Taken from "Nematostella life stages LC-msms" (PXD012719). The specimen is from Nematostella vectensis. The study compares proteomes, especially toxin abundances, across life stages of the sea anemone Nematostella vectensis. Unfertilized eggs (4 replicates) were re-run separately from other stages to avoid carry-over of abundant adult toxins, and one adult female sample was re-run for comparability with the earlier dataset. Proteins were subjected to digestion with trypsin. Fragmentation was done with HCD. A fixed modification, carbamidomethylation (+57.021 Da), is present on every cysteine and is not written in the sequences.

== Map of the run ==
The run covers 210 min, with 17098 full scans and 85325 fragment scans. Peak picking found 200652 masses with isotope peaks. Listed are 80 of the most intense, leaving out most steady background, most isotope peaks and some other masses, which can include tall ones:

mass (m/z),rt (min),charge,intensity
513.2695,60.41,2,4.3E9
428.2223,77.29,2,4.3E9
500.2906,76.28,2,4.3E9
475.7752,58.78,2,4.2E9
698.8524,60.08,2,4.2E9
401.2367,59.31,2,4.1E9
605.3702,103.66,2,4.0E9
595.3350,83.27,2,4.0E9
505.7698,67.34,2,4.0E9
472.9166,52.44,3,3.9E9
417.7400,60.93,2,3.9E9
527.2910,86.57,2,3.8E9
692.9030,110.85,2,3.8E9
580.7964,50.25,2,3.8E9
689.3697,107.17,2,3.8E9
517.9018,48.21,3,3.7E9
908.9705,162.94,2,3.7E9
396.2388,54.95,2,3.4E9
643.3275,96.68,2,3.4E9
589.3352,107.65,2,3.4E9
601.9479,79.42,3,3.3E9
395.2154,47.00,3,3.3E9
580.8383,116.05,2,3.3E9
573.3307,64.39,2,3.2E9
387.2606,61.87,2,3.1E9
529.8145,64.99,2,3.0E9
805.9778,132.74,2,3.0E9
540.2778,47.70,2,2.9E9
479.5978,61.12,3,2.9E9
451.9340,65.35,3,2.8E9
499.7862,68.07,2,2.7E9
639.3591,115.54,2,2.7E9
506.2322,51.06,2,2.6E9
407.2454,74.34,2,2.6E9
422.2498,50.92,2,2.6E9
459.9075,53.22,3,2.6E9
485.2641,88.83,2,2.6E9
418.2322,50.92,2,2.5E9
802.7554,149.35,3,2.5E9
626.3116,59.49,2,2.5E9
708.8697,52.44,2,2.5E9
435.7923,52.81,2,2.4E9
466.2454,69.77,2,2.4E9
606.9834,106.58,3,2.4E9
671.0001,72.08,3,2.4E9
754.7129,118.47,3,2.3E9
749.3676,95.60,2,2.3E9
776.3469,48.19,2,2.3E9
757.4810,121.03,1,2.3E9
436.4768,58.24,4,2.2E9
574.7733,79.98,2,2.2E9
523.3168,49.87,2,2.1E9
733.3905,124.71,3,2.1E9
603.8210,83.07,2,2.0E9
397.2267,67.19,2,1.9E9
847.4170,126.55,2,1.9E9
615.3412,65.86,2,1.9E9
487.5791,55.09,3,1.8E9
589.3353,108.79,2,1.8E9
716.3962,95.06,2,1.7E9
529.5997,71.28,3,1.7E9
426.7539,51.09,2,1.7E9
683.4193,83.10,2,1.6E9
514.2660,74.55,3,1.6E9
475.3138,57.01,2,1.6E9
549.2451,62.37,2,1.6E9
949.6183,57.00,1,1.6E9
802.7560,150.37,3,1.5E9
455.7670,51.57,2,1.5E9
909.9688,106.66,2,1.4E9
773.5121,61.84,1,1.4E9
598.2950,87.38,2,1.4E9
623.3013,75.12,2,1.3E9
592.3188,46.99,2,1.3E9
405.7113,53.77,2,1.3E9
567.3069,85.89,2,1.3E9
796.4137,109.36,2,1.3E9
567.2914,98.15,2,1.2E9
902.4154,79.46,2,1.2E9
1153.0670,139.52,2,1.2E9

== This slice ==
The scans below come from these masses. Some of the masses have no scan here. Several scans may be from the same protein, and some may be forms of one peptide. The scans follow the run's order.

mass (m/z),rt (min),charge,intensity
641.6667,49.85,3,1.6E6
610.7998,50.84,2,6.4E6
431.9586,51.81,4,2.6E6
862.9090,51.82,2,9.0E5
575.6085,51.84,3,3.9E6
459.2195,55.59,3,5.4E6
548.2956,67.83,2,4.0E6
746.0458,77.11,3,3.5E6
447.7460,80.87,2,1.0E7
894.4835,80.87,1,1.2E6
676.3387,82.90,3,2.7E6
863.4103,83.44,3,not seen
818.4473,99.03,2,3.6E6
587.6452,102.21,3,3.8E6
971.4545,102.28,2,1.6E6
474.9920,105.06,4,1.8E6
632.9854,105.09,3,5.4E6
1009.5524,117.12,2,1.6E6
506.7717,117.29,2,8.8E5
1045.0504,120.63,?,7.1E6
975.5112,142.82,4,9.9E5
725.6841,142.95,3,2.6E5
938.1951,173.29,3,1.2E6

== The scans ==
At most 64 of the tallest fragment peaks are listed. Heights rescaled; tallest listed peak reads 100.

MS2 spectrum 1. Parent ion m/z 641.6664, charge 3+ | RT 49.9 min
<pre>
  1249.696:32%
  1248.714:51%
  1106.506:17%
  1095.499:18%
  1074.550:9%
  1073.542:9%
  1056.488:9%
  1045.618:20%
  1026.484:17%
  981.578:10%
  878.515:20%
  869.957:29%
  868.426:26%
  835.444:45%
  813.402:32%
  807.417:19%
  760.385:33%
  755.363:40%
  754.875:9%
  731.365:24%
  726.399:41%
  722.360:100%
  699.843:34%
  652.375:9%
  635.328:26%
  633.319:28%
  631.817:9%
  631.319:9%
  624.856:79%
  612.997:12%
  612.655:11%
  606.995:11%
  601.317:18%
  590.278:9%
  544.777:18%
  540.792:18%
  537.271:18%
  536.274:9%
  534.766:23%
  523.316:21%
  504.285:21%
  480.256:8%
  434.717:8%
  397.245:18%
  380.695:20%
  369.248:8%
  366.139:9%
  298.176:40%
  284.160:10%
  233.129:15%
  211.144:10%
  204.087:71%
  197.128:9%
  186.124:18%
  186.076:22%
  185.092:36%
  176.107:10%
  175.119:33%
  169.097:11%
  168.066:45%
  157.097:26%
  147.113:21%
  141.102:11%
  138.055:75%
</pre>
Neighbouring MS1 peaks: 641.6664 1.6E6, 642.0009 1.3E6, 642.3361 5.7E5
Peak identities:
a(2): 157.097
y(1): 175.119
b(2): 185.092
b(3): 298.176
a(4): 369.248
b(4): 397.245
y(4): 504.285
b(11)^2: 544.777
b(12)^2: 601.317
y(17)^3: 612.655
y(12)^2: 631.319
y(12)^2 13C: 631.817
y(5): 635.328
y(13)^2: 699.843
y(6): 722.360
y(14)-H2O^2: 754.875
y(14)-NH3^2: 755.363
y(15)^2: 813.402
y(7): 835.444
y(16)^2: 869.957
Possible peptides: {"SPLVQHGGPSQLSMSNKR": "99%"}
Source protein: Mini-chromosome maintenance complex-binding protein (NEMVEDRAFT_v1g160748, A7RN02)

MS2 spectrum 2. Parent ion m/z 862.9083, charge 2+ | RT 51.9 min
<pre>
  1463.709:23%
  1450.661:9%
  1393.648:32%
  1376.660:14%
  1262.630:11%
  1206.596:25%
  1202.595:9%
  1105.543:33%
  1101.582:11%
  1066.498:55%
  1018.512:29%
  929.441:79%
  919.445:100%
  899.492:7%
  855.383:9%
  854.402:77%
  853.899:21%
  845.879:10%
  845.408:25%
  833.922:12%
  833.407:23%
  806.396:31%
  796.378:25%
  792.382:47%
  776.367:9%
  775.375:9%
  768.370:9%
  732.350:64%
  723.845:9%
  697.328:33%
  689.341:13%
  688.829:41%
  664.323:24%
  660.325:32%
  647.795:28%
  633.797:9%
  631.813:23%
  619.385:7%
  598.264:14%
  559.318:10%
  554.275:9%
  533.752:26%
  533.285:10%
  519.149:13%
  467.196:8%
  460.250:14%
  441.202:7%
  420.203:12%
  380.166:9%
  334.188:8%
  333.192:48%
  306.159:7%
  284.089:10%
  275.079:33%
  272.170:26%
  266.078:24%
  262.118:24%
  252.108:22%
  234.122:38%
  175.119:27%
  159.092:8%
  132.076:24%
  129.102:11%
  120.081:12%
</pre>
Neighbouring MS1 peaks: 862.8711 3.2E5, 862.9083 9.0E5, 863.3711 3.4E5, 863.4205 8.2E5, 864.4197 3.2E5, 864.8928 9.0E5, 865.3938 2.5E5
Peak identities:
imm F: 120.081
y(1): 175.119
a(2): 234.122
b(2): 262.118
y(2): 306.159
PVH internal: 334.188
y(3): 420.203
y(4): 533.285
y(8)^2: 533.752
y(10)^2: 631.813
y(11)^2: 660.325
y(5): 664.323
y(12)^2: 688.829
y(13)-NH3^2: 723.845
y(13)^2: 732.350
y(6): 792.382
b(8): 796.378
precursor-H2O^2: 853.899
precursor-NH3^2: 854.402
y(7): 929.441
y(8): 1066.498
y(10): 1262.630
y(12): 1376.660
y(13): 1463.709
Possible peptides: {"NFSGGPVHHQMLNMR": "99%"}
Source protein: Elav-like protein (A0A1C9KCT6)

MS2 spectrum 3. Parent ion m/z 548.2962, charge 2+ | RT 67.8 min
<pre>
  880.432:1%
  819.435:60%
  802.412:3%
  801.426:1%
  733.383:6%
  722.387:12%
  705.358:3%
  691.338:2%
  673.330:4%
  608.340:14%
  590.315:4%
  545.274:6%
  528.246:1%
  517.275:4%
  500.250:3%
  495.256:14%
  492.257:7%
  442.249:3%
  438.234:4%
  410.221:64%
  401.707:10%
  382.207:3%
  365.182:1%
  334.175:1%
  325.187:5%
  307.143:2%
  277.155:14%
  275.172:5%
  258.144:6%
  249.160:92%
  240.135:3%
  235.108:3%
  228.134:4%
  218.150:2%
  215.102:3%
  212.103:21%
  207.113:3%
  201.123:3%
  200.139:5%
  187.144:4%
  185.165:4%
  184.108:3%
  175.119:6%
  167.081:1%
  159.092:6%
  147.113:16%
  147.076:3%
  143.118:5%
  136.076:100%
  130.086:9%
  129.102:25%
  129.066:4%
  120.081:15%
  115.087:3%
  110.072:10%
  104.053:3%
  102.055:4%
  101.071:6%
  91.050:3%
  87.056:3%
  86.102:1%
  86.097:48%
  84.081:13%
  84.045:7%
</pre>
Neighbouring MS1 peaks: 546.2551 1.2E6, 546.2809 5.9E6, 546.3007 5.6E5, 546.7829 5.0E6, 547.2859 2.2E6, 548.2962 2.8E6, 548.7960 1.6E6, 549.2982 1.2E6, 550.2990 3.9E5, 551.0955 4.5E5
Peak identities:
imm Q-NH3: 84.045
imm K-NH3: 84.081
imm L/I: 86.097
imm N: 87.056
imm Q: 101.071
y(1)-H2O: 129.102
y(1)-NH3: 130.086
imm Y: 136.076
y(1): 147.113
PN-CO internal: 184.108
NL-CO internal: 200.139
PN internal: 212.103
NL internal: 228.134
a(2): 249.160
y(2)-NH3: 258.144
y(2): 275.172
b(2): 277.155
LPN internal: 325.187
LGY internal: 334.175
PNLG internal: 382.207
y(7)-NH3^2: 401.707
y(7)^2: 410.221
y(3): 438.234
y(4): 495.256
PNLGY internal: 545.274
y(5): 608.340
PNLGYQ internal: 673.330
y(6)-NH3: 705.358
y(6): 722.387
y(7)-NH3: 802.412
y(7): 819.435
Possible peptides: {"YLPNLGYQK": "99%"}
Source protein: Tyrosine--tRNA ligase (NEMVEDRAFT_v1g217910, A7SV20)

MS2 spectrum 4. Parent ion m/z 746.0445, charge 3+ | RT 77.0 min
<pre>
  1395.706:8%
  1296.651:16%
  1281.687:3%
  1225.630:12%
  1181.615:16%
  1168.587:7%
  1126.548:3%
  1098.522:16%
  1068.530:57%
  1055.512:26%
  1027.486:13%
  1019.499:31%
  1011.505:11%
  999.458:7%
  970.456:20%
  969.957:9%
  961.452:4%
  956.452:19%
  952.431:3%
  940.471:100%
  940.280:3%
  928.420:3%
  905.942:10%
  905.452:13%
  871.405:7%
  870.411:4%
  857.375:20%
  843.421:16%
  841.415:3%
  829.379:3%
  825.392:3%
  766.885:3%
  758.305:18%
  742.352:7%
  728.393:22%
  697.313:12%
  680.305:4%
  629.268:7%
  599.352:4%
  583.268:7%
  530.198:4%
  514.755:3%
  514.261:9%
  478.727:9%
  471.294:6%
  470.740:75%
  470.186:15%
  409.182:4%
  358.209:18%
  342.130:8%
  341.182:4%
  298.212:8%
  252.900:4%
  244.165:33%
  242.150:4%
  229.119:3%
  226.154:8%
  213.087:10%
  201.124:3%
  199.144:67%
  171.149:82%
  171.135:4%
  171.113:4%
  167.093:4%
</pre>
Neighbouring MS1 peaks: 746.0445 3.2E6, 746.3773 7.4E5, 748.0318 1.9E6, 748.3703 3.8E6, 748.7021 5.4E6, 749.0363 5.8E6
Peak identities:
IG internal: 171.113
a(2): 171.149
b(2): 199.144
VE-CO internal: 201.124
PD internal: 213.087
y(2)-H2O: 226.154
VE internal: 229.119
QL internal: 242.150
y(2): 244.165
b(3): 298.212
y(3)-NH3: 341.182
PDE internal: 342.130
y(3): 358.209
GHDV internal: 409.182
PDEQ internal: 470.186
y(8)^2: 470.740
y(4): 471.294
b(9)^2: 478.727
PDEQL internal: 583.268
y(5): 599.352
PDEQLN internal: 697.313
y(6): 728.393
y(14)^2: 766.885
b(8): 841.415
y(7): 843.421
y(17)^2: 905.452
y(8): 940.471
b(9): 956.452
y(18)-NH3^2: 961.452
y(18)^2: 969.957
y(9): 1011.505
y(19)^2: 1019.499
b(10): 1055.512
y(10): 1068.530
b(11): 1168.587
y(11): 1181.615
b(12): 1225.630
b(13): 1296.651
y(13): 1395.706
Possible peptides: {"VVVEGYGHDVIGAPDEQLNPK": "99%"}
Source protein: Tyrosine--tRNA ligase (NEMVEDRAFT_v1g217910, A7SV20)

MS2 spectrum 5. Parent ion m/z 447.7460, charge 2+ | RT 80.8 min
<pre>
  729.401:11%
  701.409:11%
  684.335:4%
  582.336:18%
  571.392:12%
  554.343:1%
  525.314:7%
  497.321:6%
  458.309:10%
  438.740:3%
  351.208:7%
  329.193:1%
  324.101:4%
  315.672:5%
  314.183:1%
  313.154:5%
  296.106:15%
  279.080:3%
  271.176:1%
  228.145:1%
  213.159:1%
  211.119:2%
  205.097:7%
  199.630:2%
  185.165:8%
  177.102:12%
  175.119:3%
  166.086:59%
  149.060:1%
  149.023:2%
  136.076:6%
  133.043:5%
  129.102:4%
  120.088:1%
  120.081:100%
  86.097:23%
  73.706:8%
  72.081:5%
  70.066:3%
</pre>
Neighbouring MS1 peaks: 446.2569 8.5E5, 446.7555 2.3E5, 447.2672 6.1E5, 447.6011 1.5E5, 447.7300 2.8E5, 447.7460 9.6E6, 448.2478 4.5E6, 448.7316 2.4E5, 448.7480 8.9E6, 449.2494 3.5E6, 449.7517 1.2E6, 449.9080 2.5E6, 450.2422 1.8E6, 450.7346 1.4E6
Peak identities:
imm L/I: 86.097
a(1): 133.043
imm Y: 136.076
y(1): 175.119
y(2)-NH3: 271.176
a(2): 296.106
b(2): 324.101
precursor-H2O^2: 438.740
y(4): 458.309
y(5): 571.392
Possible peptides: {"CYLGLLR": "95%"}
Source protein: Mini-chromosome maintenance complex-binding protein (NEMVEDRAFT_v1g160748, A7RN02)

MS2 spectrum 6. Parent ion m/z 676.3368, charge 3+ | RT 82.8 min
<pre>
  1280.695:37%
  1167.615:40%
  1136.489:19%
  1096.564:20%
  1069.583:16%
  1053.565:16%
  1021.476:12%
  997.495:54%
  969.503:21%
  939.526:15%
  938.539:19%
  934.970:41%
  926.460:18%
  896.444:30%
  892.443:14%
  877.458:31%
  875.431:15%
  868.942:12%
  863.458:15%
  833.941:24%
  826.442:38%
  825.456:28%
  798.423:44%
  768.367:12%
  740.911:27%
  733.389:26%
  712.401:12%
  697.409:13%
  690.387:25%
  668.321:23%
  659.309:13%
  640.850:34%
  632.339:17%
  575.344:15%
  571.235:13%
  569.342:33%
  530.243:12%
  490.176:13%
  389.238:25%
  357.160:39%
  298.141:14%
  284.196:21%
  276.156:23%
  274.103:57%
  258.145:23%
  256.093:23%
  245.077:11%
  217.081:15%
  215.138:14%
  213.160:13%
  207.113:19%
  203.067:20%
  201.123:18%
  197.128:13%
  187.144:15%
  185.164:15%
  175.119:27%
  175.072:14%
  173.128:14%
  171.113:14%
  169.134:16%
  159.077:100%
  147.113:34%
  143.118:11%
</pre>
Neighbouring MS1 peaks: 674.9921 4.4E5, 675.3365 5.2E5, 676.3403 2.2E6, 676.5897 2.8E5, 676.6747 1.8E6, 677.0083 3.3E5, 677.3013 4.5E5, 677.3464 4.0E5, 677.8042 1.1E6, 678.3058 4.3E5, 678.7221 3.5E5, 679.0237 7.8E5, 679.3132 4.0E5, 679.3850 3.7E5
Peak identities:
y(1): 147.113
b(2): 159.077
TV-CO internal: 173.128
DS-CO internal: 175.072
VL-CO internal: 185.164
TV internal: 201.123
DS internal: 203.067
VL internal: 213.160
DT internal: 217.081
b(3)-H2O: 256.093
y(2)-H2O: 258.145
b(3): 274.103
y(2): 276.156
y(3): 389.238
y(5): 575.344
y(11)-NH3^2: 632.339
y(11)^2: 640.850
y(12)^2: 690.387
y(6): 712.401
y(13)^2: 740.911
y(14)^2: 798.423
y(7): 826.442
y(15)^2: 833.941
y(16)-NH3^2: 868.942
y(16)^2: 877.458
y(17)-NH3^2: 926.460
y(17)^2: 934.970
y(8): 939.526
y(9): 1053.565
y(10): 1167.615
y(11): 1280.695
Possible peptides: {"SADSADTVLNNINHSVIEK": "99%"}
Source protein: Mini-chromosome maintenance complex-binding protein (NEMVEDRAFT_v1g160748, A7RN02)

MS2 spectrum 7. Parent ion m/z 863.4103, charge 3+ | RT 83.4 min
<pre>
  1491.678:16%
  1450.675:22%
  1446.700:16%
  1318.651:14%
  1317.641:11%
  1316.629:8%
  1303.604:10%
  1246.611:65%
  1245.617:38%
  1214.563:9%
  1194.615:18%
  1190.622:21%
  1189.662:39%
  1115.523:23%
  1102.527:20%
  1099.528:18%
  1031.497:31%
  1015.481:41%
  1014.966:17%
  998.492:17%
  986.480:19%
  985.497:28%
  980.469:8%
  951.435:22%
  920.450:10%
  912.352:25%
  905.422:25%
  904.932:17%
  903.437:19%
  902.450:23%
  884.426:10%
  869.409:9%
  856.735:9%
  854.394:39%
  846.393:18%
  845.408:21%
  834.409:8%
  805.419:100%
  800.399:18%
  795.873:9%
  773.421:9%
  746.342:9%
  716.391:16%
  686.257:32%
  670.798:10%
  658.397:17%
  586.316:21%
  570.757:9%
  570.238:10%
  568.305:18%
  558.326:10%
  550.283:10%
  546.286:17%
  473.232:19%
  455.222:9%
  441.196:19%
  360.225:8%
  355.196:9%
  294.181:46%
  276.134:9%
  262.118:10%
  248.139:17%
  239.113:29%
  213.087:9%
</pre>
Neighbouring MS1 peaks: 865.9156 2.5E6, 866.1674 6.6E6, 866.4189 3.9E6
Peak identities:
y(5)^2: 294.181
y(10)^2: 550.283
y(6): 658.397
y(13)^2: 746.342
y(7): 773.421
y(14)^2: 795.873
precursor-H2O^3: 856.735
y(15)^2: 869.409
y(16)^2: 904.932
y(9): 985.497
y(18)^2: 1014.966
y(10): 1099.528
y(11): 1214.563
y(13): 1491.678
Possible peptides: {"ATGQSLGYAFVNYDNPDDANKAVR isolated at M+2": "80%", "ATGQ[+0.9840]SLGYAFVNYDNPDDANKAVR isolated at M+1": "20%"}
Deamidation and a 13C precursor both add about 1 Da.
Source protein: Elav-like protein (A0A1C9KCT6)

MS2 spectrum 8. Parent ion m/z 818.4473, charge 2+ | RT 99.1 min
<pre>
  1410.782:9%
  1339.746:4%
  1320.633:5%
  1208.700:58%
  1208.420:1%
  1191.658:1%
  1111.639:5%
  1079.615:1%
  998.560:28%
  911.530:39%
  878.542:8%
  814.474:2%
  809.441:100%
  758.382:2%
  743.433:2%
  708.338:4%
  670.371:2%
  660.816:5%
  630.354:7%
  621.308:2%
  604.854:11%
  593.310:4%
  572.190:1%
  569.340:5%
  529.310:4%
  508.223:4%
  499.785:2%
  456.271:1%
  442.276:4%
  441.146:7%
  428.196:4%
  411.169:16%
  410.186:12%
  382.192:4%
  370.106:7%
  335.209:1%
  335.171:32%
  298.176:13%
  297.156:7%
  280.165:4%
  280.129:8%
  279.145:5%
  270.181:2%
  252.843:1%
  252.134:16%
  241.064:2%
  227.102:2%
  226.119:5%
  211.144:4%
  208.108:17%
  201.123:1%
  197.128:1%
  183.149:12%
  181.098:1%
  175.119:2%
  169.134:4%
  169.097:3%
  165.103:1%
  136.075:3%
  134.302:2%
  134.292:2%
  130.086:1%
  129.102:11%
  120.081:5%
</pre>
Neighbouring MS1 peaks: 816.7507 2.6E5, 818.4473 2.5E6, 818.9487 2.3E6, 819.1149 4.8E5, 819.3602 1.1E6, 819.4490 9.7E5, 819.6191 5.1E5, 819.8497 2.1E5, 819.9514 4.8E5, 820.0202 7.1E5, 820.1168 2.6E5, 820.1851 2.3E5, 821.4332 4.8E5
Peak identities:
PA internal: 169.097
y(1): 175.119
PL-CO internal: 183.149
LS internal: 201.123
b(2)-H2O: 208.108
PL internal: 211.144
b(2): 226.119
b(3)-H2O: 279.145
b(3)-NH3: 280.129
PLS-H2O internal: 280.165
b(3): 297.156
PLS internal: 298.176
b(4)-H2O: 410.186
b(4)-NH3: 411.169
b(4): 428.196
y(4): 442.276
y(9)^2: 456.271
y(10)^2: 499.785
b(5)-NH3: 508.223
y(5): 529.310
y(12)^2: 604.854
b(6)-NH3: 621.308
y(6): 630.354
y(13)^2: 670.371
b(7)-NH3: 708.338
y(7): 743.433
precursor-H2O^2: 809.441
y(8): 814.474
y(9): 911.530
y(10): 998.560
y(11): 1111.639
y(12)-NH3: 1191.658
y(12): 1208.700
y(13): 1339.746
y(14): 1410.782
Possible peptides: {"QPAMPLSPALTSPLGR": "99%"}
Source protein: Elav-like protein (A0A1C9KCT6)

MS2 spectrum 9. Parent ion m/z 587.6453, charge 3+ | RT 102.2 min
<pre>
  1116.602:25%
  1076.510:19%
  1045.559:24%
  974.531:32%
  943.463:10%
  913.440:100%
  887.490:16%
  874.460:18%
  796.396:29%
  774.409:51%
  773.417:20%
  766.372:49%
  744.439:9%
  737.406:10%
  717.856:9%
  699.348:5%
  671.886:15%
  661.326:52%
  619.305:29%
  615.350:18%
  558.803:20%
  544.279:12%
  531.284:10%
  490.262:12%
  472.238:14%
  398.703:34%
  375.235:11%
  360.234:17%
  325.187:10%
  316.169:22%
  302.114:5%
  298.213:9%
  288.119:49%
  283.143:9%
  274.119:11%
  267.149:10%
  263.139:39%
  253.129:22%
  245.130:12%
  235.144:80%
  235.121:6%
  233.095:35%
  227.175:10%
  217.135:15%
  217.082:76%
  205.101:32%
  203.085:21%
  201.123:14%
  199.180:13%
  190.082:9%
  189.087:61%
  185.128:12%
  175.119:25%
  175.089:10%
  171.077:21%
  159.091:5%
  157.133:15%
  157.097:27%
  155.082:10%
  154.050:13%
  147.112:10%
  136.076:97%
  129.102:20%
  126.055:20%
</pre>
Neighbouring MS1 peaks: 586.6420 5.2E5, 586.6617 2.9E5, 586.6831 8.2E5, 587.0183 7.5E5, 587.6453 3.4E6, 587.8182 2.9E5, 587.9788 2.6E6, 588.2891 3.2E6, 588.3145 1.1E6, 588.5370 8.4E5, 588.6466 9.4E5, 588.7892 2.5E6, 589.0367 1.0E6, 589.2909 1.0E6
Peak identities:
y(1): 175.119
a(2): 189.087
b(2): 217.082
b(3): 288.119
LLA internal: 298.213
AML internal: 316.169
y(3): 360.234
y(11)^2: 558.803
y(12)^2: 615.350
y(6): 661.326
y(13)^2: 671.886
y(14)^2: 737.406
y(7): 774.409
y(8): 887.490
y(9): 974.531
y(10): 1045.559
y(11): 1116.602
Possible peptides: {"SEAMLLAASIIGEDGKR": "99%"}
Source protein: Tyrosine--tRNA ligase (NEMVEDRAFT_v1g217910, A7SV20)

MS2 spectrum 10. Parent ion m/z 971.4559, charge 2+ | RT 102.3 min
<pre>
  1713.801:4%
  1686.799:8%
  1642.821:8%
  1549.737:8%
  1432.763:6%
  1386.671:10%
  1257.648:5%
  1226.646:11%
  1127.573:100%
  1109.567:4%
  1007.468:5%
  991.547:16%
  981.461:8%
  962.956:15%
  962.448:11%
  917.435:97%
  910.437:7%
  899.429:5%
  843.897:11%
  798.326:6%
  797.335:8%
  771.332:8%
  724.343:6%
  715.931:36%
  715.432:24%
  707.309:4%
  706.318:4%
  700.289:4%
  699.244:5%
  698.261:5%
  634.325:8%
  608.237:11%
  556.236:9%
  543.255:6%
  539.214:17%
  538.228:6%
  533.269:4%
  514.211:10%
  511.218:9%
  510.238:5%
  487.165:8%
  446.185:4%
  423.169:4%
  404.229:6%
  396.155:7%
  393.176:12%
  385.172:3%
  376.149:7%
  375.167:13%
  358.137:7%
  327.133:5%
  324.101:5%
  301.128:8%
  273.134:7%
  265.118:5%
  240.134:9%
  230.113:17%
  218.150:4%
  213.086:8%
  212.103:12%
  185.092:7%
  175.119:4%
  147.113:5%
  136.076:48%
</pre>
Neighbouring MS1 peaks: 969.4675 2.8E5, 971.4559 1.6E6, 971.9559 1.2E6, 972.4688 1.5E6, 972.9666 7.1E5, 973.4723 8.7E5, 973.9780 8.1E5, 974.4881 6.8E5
Peak identities:
imm Y: 136.076
y(1): 147.113
b(2)-H2O: 212.103
b(2)-NH3: 213.086
y(2): 218.150
b(2): 230.113
TY internal: 265.118
YC internal: 324.101
YY internal: 327.133
b(3)-H2O: 375.167
b(3)-NH3: 376.149
PGET internal: 385.172
b(3): 393.176
y(3): 404.229
YCV internal: 423.169
YYC internal: 487.165
PGETE internal: 514.211
y(4): 533.269
b(4)-H2O: 538.228
b(4)-NH3: 539.214
b(4): 556.236
y(5): 634.325
b(5)-H2O: 698.261
b(5)-NH3: 699.244
PGETEW internal: 700.289
b(6)-H2O: 797.335
y(8)-H2O: 899.429
y(8): 917.435
precursor-H2O^2: 962.448
precursor-H2O^2 13C: 962.956
b(8)-H2O: 1007.468
y(10)-H2O: 1109.567
y(10): 1127.573
y(11): 1226.646
y(12): 1386.671
y(13): 1549.737
Possible peptides: {"QTYYCVPIPGETEWAK": "99%"}
Source protein: Mini-chromosome maintenance complex-binding protein (NEMVEDRAFT_v1g160748, A7RN02)

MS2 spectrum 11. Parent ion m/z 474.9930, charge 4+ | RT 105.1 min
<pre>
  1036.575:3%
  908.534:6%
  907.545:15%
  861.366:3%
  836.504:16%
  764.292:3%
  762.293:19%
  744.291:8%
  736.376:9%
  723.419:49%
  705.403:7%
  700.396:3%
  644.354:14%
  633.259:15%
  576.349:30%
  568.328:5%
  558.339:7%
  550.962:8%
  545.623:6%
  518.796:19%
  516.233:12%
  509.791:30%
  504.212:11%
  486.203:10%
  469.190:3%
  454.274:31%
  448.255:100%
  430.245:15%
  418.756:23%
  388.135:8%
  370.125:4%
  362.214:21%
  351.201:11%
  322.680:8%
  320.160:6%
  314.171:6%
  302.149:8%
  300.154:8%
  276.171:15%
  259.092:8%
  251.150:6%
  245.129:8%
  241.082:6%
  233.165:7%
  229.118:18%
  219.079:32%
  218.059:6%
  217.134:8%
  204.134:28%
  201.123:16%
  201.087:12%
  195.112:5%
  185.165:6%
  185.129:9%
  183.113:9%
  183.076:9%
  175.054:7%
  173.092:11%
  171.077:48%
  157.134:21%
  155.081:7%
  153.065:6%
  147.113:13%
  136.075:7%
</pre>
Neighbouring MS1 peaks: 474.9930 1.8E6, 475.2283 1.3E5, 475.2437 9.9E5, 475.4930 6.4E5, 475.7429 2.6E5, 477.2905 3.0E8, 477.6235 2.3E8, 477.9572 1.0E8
Peak identities:
y(1): 147.113
AL-CO internal: 157.134
EA-CO internal: 173.092
EA-H2O internal: 183.076
AL internal: 185.129
EA internal: 201.087
EV-CO internal: 201.123
y(2): 204.134
PF-CO internal: 217.134
a(2): 219.079
EV internal: 229.118
EE-H2O internal: 241.082
PF internal: 245.129
EE internal: 259.092
FK internal: 276.171
VEA internal: 300.154
PFG internal: 302.149
EAL internal: 314.171
y(3): 351.201
y(6)^2: 362.214
EEE-H2O internal: 370.125
EEE internal: 388.135
y(7)^2: 418.756
y(4)-H2O: 430.245
y(4): 448.255
y(8)^2: 454.274
b(4)-H2O: 486.203
b(4): 504.212
y(9)-H2O^2: 509.791
KEEE internal: 516.233
y(9)^2: 518.796
y(14)^3: 550.962
y(10)^2: 568.328
y(5): 576.349
b(5): 633.259
y(6): 723.419
b(6)-H2O: 744.291
b(6): 762.293
y(7): 836.504
b(7): 861.366
y(8): 907.545
y(9): 1036.575
Possible peptides: {"DMKEEEVEALFKPFGK": "99%"}
Source protein: Elav-like protein (A0A1C9KCT6)

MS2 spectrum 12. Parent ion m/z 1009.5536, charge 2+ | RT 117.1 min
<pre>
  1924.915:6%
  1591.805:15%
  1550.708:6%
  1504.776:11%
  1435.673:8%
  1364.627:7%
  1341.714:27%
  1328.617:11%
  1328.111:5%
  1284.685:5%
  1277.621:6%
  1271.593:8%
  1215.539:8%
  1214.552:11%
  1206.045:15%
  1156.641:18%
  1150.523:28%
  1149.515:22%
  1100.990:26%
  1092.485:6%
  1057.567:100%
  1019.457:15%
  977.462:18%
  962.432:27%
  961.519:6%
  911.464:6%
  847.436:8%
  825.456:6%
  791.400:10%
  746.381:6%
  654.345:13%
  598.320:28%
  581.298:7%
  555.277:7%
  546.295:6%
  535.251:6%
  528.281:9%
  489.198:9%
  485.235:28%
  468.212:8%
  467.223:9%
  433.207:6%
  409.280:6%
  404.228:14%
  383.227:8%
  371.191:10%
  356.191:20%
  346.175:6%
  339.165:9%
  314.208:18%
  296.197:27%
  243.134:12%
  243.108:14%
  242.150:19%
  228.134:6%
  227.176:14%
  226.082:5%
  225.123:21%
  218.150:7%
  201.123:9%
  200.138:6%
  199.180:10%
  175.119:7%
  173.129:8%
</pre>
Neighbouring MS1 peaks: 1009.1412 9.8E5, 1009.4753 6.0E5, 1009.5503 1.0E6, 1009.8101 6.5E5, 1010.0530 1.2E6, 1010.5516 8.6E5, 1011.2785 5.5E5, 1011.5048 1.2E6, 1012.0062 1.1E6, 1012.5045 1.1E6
Peak identities:
a(2): 199.180
y(2)-H2O: 200.138
y(2)-NH3: 201.123
y(2): 218.150
b(2): 227.176
b(3)-H2O: 296.197
b(3): 314.208
y(3): 404.228
b(4)-H2O: 409.280
PLTNE internal: 555.277
PLTNEV internal: 654.345
y(6): 746.381
y(7): 847.436
y(9): 1057.567
y(10): 1156.641
y(11): 1284.685
y(12): 1341.714
y(13): 1504.776
y(14): 1591.805
Possible peptides: {"LLSISYGQVPLTNEVWAK": "99%"}
Source protein: Mini-chromosome maintenance complex-binding protein (NEMVEDRAFT_v1g160748, A7RN02)

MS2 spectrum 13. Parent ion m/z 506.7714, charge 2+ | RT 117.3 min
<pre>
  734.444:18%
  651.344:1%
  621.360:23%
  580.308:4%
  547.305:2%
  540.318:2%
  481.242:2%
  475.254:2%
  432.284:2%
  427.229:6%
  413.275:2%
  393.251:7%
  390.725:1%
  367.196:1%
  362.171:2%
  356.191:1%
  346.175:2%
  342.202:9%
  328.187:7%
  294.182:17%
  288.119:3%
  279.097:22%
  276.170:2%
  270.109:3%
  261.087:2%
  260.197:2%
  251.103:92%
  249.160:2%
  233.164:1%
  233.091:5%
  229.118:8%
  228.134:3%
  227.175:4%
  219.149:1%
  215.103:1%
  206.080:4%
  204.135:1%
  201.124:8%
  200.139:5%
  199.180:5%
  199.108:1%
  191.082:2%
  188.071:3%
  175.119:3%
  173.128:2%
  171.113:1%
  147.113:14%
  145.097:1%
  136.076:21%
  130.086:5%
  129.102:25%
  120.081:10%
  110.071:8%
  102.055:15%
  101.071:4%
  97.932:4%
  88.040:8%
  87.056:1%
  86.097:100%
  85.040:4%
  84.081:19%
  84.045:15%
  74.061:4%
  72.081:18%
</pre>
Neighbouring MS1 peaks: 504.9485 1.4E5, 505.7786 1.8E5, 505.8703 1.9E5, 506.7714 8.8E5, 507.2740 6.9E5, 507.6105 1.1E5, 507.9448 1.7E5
Peak identities:
imm V: 72.081
imm K-NH3: 84.081
imm L/I: 86.097
a(1): 88.040
imm F: 120.081
y(1)-H2O: 129.102
y(1)-NH3: 130.086
imm Y: 136.076
y(1): 147.113
IL-CO internal: 199.180
LD-CO internal: 201.124
DV internal: 215.103
IL internal: 227.175
LD internal: 229.118
a(2): 251.103
b(2)-H2O: 261.087
y(2)-H2O: 276.170
b(2): 279.097
y(2): 294.182
LDV internal: 328.187
ILD internal: 342.202
DVF internal: 362.171
y(3): 393.251
LDVF internal: 475.254
y(5): 621.360
y(6): 734.444
Possible peptides: {"DYILDVFK": "98%"}
Source protein: Tyrosine--tRNA ligase (NEMVEDRAFT_v1g217910, A7SV20)

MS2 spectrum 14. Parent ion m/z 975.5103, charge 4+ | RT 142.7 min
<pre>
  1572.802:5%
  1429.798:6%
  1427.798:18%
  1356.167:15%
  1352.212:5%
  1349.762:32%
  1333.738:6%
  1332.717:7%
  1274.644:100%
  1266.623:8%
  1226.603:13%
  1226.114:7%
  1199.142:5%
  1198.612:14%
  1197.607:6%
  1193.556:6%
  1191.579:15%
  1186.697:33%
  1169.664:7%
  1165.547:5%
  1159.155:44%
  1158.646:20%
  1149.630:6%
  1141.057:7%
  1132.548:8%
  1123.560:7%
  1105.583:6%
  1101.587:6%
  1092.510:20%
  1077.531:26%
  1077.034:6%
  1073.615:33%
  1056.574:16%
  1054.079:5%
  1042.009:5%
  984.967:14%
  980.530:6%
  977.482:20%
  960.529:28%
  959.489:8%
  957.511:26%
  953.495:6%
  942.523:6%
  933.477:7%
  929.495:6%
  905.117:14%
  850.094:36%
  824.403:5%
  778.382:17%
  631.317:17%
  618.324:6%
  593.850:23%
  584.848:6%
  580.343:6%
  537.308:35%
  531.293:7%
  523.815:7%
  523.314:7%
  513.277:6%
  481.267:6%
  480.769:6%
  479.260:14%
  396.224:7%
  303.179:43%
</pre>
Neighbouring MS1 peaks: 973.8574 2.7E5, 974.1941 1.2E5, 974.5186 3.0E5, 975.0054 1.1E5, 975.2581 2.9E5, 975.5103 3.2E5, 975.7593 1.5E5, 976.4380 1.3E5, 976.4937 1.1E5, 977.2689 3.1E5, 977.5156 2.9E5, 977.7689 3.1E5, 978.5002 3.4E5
Peak identities:
y(2): 303.179
PGLQ internal: 396.224
b(9)^2: 480.769
b(9)^2 13C: 481.267
b(10)^2: 537.308
PGLQAL internal: 580.343
b(11)-H2O^2: 584.848
b(11)^2: 593.850
y(6): 631.317
y(7): 778.382
y(23)^3: 850.094
b(9)-H2O: 942.523
b(9): 960.529
y(9): 977.482
y(17)^2: 984.967
b(10)-NH3: 1056.574
b(10): 1073.615
y(19)^2: 1077.034
y(19)^2 13C: 1077.531
y(10): 1092.510
y(20)-NH3^2: 1132.548
y(20)^2: 1141.057
b(11)-NH3: 1169.664
b(11): 1186.697
y(11): 1191.579
y(21)^2: 1197.607
y(22)^2: 1226.114
y(23)^2: 1274.644
b(12)-NH3: 1332.717
b(12): 1349.762
y(24)^2: 1356.167
b(13)-NH3: 1429.798
Possible peptides: {"QVQHPLLSGLLYPGLQALDEEYLKVDAQFGGVDQR isolated at M+2": "90%"}
Source protein: Tyrosine--tRNA ligase (NEMVEDRAFT_v1g217910, A7SV20)

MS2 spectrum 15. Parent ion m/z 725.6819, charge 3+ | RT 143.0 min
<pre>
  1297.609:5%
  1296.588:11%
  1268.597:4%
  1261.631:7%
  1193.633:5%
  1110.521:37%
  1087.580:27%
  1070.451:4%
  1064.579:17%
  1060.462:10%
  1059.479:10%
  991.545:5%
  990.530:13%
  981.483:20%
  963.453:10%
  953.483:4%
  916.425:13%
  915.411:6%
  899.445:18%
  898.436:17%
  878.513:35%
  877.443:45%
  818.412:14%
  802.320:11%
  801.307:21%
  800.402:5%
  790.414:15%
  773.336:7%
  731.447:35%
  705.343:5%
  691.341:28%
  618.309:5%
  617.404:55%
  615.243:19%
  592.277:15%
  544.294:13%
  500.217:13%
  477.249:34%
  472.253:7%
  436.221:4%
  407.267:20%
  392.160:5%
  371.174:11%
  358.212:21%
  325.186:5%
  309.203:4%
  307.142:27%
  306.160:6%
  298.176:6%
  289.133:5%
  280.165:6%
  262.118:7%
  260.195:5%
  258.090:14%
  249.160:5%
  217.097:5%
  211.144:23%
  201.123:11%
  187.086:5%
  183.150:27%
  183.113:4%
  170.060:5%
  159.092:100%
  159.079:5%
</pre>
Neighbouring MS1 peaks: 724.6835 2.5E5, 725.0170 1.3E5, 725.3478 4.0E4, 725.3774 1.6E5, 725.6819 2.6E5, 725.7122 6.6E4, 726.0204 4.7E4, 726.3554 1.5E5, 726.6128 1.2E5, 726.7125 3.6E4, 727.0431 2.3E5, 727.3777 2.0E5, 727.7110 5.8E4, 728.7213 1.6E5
Peak identities:
imm W: 159.092
LS-H2O internal: 183.113
PL-CO internal: 183.150
LS internal: 201.123
PL internal: 211.144
b(2): 258.090
SPL-H2O internal: 280.165
y(2)-H2O: 289.133
SPL internal: 298.176
y(2): 307.142
b(3): 371.174
y(4): 477.249
b(4): 500.217
y(10)^2: 544.294
y(5): 592.277
b(5): 615.243
y(6): 691.341
y(7): 790.414
y(8): 877.443
y(9): 990.530
b(9)-H2O: 1070.451
y(10): 1087.580
Possible peptides: {"PCIEDWLSSPLSVVDGICK": "90%"}
Source protein: Mini-chromosome maintenance complex-binding protein (NEMVEDRAFT_v1g160748, A7RN02)

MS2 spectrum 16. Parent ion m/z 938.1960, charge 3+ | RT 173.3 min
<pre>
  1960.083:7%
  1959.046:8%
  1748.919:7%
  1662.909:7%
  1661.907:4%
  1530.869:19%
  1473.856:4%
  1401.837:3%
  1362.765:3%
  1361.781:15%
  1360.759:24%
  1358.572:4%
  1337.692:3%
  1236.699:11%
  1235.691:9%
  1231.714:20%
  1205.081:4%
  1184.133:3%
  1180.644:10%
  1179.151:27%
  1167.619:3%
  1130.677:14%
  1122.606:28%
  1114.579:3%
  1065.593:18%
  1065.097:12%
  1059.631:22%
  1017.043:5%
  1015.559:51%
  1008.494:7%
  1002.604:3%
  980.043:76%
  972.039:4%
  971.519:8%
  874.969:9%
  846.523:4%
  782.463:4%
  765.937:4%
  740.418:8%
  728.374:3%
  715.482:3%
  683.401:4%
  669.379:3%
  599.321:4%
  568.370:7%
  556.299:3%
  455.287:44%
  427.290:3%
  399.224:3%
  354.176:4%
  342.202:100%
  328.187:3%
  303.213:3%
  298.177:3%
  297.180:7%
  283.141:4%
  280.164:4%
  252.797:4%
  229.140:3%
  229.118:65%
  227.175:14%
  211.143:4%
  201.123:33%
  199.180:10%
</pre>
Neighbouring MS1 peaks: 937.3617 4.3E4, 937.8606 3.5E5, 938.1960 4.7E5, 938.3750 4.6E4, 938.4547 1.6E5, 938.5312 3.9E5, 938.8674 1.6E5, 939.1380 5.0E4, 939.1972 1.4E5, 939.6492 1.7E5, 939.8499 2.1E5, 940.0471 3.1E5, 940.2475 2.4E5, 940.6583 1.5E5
Peak identities: no assignments
Possible peptides: unknown

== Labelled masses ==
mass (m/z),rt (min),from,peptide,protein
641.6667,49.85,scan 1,SPLVQHGGPSQLSMSNKR,Mini-chromosome maintenance complex-binding protein (A7RN02)
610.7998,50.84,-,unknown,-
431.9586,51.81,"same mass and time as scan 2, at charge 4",NFSGGPVHHQMLNMR,Elav-like protein (A0A1C9KCT6)
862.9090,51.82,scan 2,NFSGGPVHHQMLNMR,Elav-like protein (A0A1C9KCT6)
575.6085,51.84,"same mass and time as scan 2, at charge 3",NFSGGPVHHQMLNMR,Elav-like protein (A0A1C9KCT6)
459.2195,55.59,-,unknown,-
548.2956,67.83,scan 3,YLPNLGYQK,Tyrosine--tRNA ligase (A7SV20)
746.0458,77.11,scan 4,VVVEGYGHDVIGAPDEQLNPK,Tyrosine--tRNA ligase (A7SV20)
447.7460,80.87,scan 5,CYLGLLR,Mini-chromosome maintenance complex-binding protein (A7RN02)
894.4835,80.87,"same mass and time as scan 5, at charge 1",CYLGLLR,Mini-chromosome maintenance complex-binding protein (A7RN02)
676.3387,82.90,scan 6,SADSADTVLNNINHSVIEK,Mini-chromosome maintenance complex-binding protein (A7RN02)
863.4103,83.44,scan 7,ATGQSLGYAFVNYDNPDDANKAVR isolated at M+2 (uncertain),Elav-like protein (A0A1C9KCT6)
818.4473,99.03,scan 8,QPAMPLSPALTSPLGR,Elav-like protein (A0A1C9KCT6)
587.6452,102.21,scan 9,SEAMLLAASIIGEDGKR,Tyrosine--tRNA ligase (A7SV20)
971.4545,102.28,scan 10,QTYYCVPIPGETEWAK,Mini-chromosome maintenance complex-binding protein (A7RN02)
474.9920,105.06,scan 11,DMKEEEVEALFKPFGK,Elav-like protein (A0A1C9KCT6)
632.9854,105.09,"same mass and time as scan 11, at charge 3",DMKEEEVEALFKPFGK,Elav-like protein (A0A1C9KCT6)
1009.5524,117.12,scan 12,LLSISYGQVPLTNEVWAK,Mini-chromosome maintenance complex-binding protein (A7RN02)
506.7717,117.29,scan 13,DYILDVFK,Tyrosine--tRNA ligase (A7SV20)
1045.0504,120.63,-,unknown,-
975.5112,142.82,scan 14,QVQHPLLSGLLYPGLQALDEEYLKVDAQFGGVDQR isolated at M+2,Tyrosine--tRNA ligase (A7SV20)
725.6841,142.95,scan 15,PCIEDWLSSPLSVVDGICK,Mini-chromosome maintenance complex-binding protein (A7RN02)
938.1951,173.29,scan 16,unknown,-

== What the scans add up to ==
- Scans 1, 5, 6, 10, 12 and 15: 6 peptides of Mini-chromosome maintenance complex-binding protein (NEMVEDRAFT_v1g160748, A7RN02). These scans cover residues 2-20, 124-139, 146-163, 523-541, 544-550 and 593-610 of its 627 residues.
- Scans 2, 7, 8 and 11: 4 peptides of Elav-like protein (A0A1C9KCT6). These scans cover residues 112-135, 172-187, 246-261 and 268-282 of its 301 residues.
- Scans 3, 4, 9, 13 and 14: 5 peptides of Tyrosine--tRNA ligase (NEMVEDRAFT_v1g217910, A7SV20). These scans cover residues 133-140, 160-194, 203-211, 444-460 and 477-497 of its 540 residues.